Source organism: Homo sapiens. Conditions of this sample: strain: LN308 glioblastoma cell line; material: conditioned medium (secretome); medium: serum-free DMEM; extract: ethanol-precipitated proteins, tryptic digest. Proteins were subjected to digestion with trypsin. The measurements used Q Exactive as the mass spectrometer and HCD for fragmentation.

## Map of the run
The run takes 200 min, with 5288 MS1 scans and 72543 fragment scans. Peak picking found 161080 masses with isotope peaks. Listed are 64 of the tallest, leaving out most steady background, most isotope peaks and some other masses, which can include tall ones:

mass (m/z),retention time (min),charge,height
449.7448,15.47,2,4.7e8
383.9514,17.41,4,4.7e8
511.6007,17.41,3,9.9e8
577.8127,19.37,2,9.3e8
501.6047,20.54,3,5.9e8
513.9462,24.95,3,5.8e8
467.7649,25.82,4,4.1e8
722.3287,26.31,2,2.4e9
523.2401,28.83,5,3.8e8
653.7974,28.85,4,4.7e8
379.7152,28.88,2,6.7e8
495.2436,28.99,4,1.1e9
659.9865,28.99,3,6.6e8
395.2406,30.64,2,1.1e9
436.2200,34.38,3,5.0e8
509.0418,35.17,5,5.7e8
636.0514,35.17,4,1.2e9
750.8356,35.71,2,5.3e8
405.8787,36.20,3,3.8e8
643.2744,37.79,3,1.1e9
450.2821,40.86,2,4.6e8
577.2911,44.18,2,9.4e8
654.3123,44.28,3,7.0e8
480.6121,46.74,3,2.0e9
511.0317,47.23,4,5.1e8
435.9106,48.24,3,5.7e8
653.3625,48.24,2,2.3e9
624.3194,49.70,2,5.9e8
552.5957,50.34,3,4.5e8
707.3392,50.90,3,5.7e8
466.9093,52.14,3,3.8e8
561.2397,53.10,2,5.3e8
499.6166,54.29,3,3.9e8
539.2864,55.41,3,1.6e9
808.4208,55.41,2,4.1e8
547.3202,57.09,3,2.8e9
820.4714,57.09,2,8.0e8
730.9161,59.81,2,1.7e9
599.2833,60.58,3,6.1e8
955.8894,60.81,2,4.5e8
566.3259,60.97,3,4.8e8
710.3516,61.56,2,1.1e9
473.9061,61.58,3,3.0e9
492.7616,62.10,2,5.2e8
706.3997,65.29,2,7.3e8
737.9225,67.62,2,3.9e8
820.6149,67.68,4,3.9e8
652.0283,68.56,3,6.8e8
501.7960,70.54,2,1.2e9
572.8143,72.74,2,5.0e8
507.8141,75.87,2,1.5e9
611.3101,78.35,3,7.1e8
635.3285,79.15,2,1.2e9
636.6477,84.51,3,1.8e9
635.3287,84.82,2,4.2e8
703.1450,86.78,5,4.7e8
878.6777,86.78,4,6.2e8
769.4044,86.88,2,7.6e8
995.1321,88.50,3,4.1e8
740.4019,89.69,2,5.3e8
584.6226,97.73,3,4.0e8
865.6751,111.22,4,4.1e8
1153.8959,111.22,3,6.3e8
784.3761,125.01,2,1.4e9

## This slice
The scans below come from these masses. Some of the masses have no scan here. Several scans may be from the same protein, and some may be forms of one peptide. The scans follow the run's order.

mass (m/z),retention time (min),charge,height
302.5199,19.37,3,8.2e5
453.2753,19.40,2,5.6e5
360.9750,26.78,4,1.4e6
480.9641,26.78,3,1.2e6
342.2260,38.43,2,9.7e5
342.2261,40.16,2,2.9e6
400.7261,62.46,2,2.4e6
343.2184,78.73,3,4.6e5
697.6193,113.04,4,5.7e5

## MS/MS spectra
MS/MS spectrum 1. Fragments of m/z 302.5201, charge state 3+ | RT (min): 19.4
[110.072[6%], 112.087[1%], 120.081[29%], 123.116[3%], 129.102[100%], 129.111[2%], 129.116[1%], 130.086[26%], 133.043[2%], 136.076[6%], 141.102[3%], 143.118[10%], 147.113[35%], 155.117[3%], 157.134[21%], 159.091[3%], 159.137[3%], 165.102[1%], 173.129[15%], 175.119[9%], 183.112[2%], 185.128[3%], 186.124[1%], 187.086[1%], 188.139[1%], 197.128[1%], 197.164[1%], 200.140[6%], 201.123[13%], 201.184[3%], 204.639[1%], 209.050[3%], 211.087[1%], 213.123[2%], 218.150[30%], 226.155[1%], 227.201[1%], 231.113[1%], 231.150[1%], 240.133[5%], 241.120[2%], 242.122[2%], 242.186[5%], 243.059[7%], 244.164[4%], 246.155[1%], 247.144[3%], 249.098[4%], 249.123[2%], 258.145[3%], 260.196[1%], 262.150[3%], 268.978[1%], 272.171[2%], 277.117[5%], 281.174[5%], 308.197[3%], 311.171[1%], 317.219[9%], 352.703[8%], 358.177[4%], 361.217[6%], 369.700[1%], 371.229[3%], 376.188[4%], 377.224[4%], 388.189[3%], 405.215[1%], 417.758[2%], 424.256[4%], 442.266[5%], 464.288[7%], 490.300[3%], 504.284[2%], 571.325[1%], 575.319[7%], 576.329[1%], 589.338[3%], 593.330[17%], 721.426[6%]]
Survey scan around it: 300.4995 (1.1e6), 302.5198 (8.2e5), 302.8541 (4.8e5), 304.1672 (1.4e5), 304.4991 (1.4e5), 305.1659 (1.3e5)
Best match: ALKEFVAK 99%
Source protein: NEDD8-activating enzyme E1 regulatory subunit (NAE1, Q13564)
Fragment matches:
m/z 120.081: imm(F)
m/z 129.102: y1-H2O
m/z 130.086: y1-NH3
m/z 147.113: y1
m/z 157.134: a2
m/z 185.128: b2
m/z 200.140: y2-H2O
m/z 201.123: y2-NH3
m/z 213.123: b4-NH3 2+
m/z 218.150: y2
m/z 240.133: internal KE-H2O
m/z 242.186: internal LK
m/z 247.144: internal FV
m/z 249.123: internal EF-CO
m/z 258.145: internal KE
m/z 277.117: internal EF
m/z 317.219: y3
m/z 352.703: y6-NH3 2+
m/z 358.177: internal EFV-H2O
m/z 361.217: y6 2+
m/z 371.229: internal LKE
m/z 376.188: internal EFV
m/z 405.215: internal KEF
m/z 417.758: y7 2+
m/z 424.256: b4-H2O
m/z 442.266: b4
m/z 464.288: y4
m/z 504.284: internal KEFV
m/z 571.325: b5-H2O
m/z 575.319: y5-H2O
m/z 589.338: b5
m/z 593.330: y5
m/z 721.426: y6

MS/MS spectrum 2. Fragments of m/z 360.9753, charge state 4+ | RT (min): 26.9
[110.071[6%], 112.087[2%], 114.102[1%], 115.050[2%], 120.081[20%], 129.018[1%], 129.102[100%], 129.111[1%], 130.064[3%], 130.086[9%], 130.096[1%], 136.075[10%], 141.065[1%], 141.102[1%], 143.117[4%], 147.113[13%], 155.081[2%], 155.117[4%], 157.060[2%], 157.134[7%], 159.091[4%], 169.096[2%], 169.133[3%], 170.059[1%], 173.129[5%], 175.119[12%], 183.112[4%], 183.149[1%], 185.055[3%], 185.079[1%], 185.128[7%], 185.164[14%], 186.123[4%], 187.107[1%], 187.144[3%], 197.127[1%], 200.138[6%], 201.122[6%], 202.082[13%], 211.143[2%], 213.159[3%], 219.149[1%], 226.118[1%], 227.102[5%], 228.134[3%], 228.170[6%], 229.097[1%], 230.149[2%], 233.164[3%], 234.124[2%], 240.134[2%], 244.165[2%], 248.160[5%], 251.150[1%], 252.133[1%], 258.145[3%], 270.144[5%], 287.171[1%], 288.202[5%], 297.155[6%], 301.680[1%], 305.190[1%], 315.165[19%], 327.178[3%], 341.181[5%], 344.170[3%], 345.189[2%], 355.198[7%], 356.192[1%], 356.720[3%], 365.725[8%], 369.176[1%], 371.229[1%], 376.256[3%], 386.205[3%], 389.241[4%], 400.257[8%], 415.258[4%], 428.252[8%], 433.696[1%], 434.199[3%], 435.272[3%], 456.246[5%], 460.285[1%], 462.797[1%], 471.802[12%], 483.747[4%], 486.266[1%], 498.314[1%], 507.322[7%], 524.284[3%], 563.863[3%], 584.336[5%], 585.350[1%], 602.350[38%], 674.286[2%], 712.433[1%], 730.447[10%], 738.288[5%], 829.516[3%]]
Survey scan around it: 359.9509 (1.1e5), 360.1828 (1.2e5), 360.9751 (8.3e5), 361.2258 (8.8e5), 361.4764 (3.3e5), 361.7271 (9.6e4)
Best match: LSNLALVKPEKTK 99%
Source protein: Programmed cell death protein 5 (PDCD5, O14737)
Fragment matches:
m/z 129.102: y1-H2O
m/z 130.086: y1-NH3
m/z 147.113: y1
m/z 173.129: a2
m/z 183.112: b2-H2O
m/z 201.122: b2
m/z 230.149: y2-H2O
m/z 248.160: y2
m/z 287.171: a3
m/z 297.155: b3-H2O
m/z 301.680: y5 2+
m/z 315.165: b3
m/z 355.198: internal KPE
m/z 356.720: precursor-NH3 4+
m/z 365.725: y6 2+
m/z 376.256: y3
m/z 386.205: internal SNLA
m/z 400.257: a4
m/z 415.258: y7 2+
m/z 428.252: b4
m/z 456.246: internal PEKT
m/z 460.285: b9-NH3 2+
m/z 462.797: y8-H2O 2+
m/z 471.802: y8 2+
m/z 498.314: y9-H2O 2+
m/z 507.322: y9 2+
m/z 563.863: y10 2+
m/z 584.336: y5-H2O
m/z 602.350: y5
m/z 712.433: y6-H2O
m/z 730.447: y6
m/z 829.516: y7

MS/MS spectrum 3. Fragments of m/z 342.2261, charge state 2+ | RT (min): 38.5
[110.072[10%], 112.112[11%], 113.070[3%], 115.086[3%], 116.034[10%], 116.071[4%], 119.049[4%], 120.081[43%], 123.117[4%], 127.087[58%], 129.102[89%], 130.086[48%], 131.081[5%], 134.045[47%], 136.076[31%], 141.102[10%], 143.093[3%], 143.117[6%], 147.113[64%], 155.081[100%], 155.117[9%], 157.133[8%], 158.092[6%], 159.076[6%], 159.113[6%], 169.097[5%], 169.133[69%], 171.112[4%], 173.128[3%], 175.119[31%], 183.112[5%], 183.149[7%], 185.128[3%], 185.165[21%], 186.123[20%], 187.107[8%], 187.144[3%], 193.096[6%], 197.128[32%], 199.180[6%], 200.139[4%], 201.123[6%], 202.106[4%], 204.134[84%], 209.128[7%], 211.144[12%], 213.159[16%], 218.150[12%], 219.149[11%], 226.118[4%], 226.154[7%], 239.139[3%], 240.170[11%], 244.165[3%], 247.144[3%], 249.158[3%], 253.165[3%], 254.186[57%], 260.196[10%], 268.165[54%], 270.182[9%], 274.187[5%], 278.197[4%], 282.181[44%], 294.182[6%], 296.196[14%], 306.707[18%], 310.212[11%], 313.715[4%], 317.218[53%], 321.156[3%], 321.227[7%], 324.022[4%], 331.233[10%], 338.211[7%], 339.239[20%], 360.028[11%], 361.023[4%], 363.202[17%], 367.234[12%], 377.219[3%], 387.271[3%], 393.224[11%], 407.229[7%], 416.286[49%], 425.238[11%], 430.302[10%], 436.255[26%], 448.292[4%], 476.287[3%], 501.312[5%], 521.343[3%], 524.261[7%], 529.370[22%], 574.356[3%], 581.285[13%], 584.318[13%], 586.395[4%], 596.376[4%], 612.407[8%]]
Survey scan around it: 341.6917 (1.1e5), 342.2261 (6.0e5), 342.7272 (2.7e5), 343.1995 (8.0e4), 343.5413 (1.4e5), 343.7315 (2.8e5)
Best match: [Delta:H(2)C(2)]-AGLVIGK 85%
Source protein: Far upstream element-binding protein 2 (KHSRP, Q92945) (or a close relative)
Fragment matches:
m/z 127.087: a2
m/z 129.102: y1-H2O
m/z 130.086: y1-NH3
m/z 147.113: y1
m/z 155.081: b2
m/z 186.123: y2-H2O
m/z 187.107: y2-NH3
m/z 204.134: y2
m/z 240.170: a3
m/z 268.165: b3
m/z 270.182: internal GLV
m/z 317.218: y3
m/z 339.239: a4
m/z 367.234: b4
m/z 416.286: y4
m/z 529.370: y5
m/z 586.395: y6

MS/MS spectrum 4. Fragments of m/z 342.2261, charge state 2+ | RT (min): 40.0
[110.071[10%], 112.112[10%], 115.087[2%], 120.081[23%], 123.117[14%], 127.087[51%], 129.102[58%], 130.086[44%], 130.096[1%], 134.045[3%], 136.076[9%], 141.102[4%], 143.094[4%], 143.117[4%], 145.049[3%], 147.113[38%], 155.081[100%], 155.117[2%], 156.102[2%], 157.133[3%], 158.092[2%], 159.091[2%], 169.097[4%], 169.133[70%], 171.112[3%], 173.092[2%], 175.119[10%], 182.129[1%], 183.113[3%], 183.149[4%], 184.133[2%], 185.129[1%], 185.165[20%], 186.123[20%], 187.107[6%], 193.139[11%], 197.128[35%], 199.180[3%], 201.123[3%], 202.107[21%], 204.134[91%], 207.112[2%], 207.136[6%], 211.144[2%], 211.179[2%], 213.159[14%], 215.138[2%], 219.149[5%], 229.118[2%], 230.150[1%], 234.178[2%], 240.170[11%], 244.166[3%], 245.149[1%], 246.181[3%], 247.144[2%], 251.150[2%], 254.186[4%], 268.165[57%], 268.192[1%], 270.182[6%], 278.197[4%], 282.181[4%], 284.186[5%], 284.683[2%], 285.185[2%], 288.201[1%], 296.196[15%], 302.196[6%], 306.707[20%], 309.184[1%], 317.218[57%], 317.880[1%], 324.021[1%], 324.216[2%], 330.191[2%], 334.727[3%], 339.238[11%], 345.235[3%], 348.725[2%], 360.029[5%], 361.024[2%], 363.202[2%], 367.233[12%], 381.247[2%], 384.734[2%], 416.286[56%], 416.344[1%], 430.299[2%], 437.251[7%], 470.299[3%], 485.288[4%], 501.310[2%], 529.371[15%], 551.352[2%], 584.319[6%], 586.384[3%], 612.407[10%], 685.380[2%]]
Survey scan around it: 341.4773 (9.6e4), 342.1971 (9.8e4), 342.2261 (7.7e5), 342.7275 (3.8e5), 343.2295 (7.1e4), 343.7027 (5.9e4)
Best match: unknown

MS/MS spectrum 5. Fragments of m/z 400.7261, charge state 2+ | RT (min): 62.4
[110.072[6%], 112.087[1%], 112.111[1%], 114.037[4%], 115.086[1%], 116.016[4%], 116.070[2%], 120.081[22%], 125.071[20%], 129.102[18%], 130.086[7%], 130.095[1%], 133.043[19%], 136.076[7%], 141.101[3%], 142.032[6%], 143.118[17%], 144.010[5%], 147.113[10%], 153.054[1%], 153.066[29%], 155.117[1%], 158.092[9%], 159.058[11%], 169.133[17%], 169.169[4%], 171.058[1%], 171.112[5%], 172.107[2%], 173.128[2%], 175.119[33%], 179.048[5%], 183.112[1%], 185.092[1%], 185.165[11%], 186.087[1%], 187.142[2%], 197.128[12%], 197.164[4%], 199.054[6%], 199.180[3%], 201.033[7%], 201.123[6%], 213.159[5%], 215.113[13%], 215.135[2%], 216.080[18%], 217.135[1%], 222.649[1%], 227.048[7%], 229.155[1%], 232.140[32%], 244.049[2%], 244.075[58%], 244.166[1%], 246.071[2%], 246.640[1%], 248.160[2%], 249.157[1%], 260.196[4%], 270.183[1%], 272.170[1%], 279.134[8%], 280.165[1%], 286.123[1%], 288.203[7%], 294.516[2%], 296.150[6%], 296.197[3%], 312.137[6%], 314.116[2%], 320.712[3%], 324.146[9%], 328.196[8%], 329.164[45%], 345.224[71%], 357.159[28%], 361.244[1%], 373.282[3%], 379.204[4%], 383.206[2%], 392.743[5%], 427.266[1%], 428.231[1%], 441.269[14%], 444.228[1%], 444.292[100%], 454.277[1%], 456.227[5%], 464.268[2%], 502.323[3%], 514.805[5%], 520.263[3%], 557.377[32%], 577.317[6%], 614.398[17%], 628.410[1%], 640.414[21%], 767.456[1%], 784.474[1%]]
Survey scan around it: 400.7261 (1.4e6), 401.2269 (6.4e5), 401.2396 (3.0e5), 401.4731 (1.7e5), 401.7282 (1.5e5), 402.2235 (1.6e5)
Best match: [Delta:H(2)C(2)]-C[Carbamidomethyl]GLVIGR 85%
Source protein: Far upstream element-binding protein 2 (KHSRP, Q92945)
Fragment matches:
m/z 112.087: imm(R-NH3)
m/z 133.043: imm(C(cam))
m/z 143.118: internal GL-CO
m/z 158.092: y1-NH3
m/z 159.058: a1
m/z 171.112: internal GL
m/z 175.119: y1
m/z 185.165: internal LV-CO
m/z 213.159: internal LV
m/z 215.113: y2-NH3
m/z 216.080: a2
m/z 222.649: y4 2+
m/z 232.140: y2
m/z 244.075: b2
m/z 270.183: internal GLV
m/z 328.196: y3-NH3
m/z 329.164: a3
m/z 345.224: y3
m/z 357.159: b3
m/z 427.266: y4-NH3
m/z 428.231: a4
m/z 444.292: y4
m/z 456.227: b4
m/z 557.377: y5
m/z 614.398: y6

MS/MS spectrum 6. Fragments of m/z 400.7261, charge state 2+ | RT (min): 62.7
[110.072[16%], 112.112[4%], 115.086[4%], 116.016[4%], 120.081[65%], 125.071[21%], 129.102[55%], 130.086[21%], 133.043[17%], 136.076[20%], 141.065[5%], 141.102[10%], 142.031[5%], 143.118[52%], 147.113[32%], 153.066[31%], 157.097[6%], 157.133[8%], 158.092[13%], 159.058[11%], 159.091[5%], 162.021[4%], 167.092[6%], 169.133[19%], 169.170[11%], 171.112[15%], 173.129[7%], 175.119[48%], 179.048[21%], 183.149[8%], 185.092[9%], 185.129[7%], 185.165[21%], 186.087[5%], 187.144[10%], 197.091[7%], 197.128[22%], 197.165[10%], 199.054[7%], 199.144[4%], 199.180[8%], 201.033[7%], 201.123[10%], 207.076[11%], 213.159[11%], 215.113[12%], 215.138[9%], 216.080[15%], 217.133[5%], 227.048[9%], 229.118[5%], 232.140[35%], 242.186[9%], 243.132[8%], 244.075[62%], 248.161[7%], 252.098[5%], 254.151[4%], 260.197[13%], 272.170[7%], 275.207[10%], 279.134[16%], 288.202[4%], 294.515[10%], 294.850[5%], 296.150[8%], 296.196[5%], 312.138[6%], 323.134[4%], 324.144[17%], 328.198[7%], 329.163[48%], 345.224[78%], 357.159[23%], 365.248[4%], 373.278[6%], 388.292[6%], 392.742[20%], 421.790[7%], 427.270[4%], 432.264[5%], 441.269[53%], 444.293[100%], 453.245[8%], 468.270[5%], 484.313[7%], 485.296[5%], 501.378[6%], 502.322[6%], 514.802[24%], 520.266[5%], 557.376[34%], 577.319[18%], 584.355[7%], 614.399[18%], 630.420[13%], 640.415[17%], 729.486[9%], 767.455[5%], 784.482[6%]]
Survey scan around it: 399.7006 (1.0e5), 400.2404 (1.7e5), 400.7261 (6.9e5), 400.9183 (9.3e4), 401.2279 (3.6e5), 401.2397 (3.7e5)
The same precursor as scan 5 and at about the same time. The peaks in common include that scan's b2, b3, y1, y2, y3, y4, y5 and y6.
Best match: [Delta:H(2)C(2)]-C[Carbamidomethyl]GLVIGR 90%
Source protein: Far upstream element-binding protein 2 (KHSRP, Q92945)
Fragment matches:
m/z 133.043: imm(C(cam))
m/z 158.092: y1-NH3
m/z 159.058: a1
m/z 175.119: y1
m/z 215.113: y2-NH3
m/z 216.080: a2
m/z 232.140: y2
m/z 244.075: b2
m/z 328.198: y3-NH3
m/z 329.163: a3
m/z 345.224: y3
m/z 357.159: b3
m/z 427.270: y4-NH3
m/z 444.293: y4
m/z 557.376: y5
m/z 614.399: y6

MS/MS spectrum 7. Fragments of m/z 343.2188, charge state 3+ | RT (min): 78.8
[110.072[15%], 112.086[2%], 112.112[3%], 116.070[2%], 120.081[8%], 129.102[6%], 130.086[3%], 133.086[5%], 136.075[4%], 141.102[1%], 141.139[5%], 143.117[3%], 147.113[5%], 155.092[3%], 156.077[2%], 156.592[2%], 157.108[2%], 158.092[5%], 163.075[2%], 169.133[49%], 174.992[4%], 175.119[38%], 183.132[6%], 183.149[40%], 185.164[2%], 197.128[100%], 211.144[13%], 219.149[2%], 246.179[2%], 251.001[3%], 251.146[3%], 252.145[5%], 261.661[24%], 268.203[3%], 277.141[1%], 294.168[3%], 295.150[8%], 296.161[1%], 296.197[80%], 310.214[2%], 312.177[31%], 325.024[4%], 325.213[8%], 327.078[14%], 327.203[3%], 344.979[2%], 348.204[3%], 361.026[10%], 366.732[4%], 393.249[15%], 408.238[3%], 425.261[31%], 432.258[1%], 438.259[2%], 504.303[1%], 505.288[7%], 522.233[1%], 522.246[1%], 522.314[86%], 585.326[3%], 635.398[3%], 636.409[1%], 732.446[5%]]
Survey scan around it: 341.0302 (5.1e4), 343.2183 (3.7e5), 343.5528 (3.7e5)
Best match: KKQHLFVK 98%
Source protein: Apolipoprotein B-100 (APOB, P04114)
Fragment matches:
m/z 110.072: imm(H)
m/z 120.081: imm(F)
m/z 129.102: b2 2+
m/z 130.086: y1-NH3
m/z 147.113: y1
m/z 197.128: y3 2+
m/z 246.179: y2
m/z 261.661: b4 2+
m/z 393.249: y3
m/z 504.303: b4-H2O
m/z 505.288: b4-NH3
m/z 522.314: b4
m/z 635.398: b5

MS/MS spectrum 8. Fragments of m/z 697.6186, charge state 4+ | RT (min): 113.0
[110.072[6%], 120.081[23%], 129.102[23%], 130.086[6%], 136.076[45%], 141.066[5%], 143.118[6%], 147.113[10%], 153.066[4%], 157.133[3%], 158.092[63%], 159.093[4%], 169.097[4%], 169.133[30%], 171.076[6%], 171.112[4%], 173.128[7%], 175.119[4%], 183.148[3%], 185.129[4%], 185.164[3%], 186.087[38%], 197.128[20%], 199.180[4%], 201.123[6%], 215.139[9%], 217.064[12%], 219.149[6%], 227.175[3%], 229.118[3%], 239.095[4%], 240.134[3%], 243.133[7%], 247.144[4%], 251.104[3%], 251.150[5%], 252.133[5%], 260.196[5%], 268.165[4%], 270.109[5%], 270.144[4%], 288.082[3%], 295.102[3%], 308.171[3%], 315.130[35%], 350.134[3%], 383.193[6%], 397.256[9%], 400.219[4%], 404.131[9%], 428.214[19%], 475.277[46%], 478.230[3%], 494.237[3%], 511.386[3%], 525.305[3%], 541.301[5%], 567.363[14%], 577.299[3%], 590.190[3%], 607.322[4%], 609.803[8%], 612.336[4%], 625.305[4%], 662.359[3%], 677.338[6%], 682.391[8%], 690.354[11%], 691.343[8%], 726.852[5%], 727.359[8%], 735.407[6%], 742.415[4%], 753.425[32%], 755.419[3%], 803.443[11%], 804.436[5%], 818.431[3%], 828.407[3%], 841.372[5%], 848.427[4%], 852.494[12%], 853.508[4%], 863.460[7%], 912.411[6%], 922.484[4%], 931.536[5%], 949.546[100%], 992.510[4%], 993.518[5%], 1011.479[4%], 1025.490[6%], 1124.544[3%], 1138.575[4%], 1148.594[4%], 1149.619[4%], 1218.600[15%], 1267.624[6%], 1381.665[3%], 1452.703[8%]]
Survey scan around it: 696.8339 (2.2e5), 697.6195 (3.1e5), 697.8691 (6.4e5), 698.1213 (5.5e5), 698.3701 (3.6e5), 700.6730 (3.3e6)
Best match: [Carbamidomethyl]-GAEILADTFKDYAVSTVPVADGLHLK 70%
Source protein: N(G),N(G)-dimethylarginine dimethylaminohydrolase 1 (DDAH1, O94760), if the peptide is right
Fragment matches:
m/z 110.072: imm(H)
m/z 120.081: imm(F)
m/z 129.102: y1-H2O
m/z 130.086: y1-NH3
m/z 136.076: imm(Y)
m/z 143.118: internal AV-CO
m/z 147.113: y1
m/z 157.133: internal LA-CO
m/z 158.092: a2
m/z 169.133: internal VP-CO
m/z 171.112: internal AV
m/z 173.128: internal TV-CO
m/z 185.129: internal LA
m/z 186.087: b2
m/z 197.128: internal VP
m/z 199.180: internal IL-CO
m/z 201.123: internal TV
m/z 215.139: internal EI-CO
m/z 227.175: internal IL
m/z 243.133: internal EI
m/z 251.150: internal LH
m/z 260.196: y2
m/z 268.165: internal PVA
m/z 308.171: internal GLH
m/z 315.130: b3
m/z 350.134: internal DYA
m/z 383.193: internal PVAD
m/z 397.256: y3
m/z 400.219: a4
m/z 428.214: b4
m/z 475.277: y9 2+
m/z 478.230: internal KDYA
m/z 541.301: b5
m/z 567.363: y5
m/z 609.803: b11 2+
m/z 612.336: b6
m/z 682.391: y6
m/z 726.852: b13 2+
m/z 727.359: b7
m/z 753.425: y7
m/z 828.407: b8
m/z 852.494: y8
m/z 931.536: y9-H2O
m/z 949.546: y9
m/z 1218.600: b11
m/z 1381.665: b12
m/z 1452.703: b13

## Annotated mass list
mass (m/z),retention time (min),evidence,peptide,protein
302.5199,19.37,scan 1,ALKEFVAK,NAE1
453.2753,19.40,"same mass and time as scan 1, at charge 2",ALKEFVAK,NAE1
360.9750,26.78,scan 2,LSNLALVKPEKTK,PDCD5
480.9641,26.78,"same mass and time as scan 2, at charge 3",LSNLALVKPEKTK,PDCD5
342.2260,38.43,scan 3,[Delta:H(2)C(2)]-AGLVIGK,KHSRP (or a close relative)
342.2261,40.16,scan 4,not assigned,-
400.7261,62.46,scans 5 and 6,[Delta:H(2)C(2)]-C[Carbamidomethyl]GLVIGR,KHSRP
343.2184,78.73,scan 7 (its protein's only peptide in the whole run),KKQHLFVK,APOB (rests on one peptide)
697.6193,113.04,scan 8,[Carbamidomethyl]-GAEILADTFKDYAVSTVPVADGLHLK (uncertain),"DDAH1, if the peptide is right"

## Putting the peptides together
- Scans 3, 5 and 6: 2 peptides of Far upstream element-binding protein 2 (KHSRP, Q92945). These scans cover residues 245-251 and 436-442 of its 711 residues. 1 of the peptides could also come from a close relative.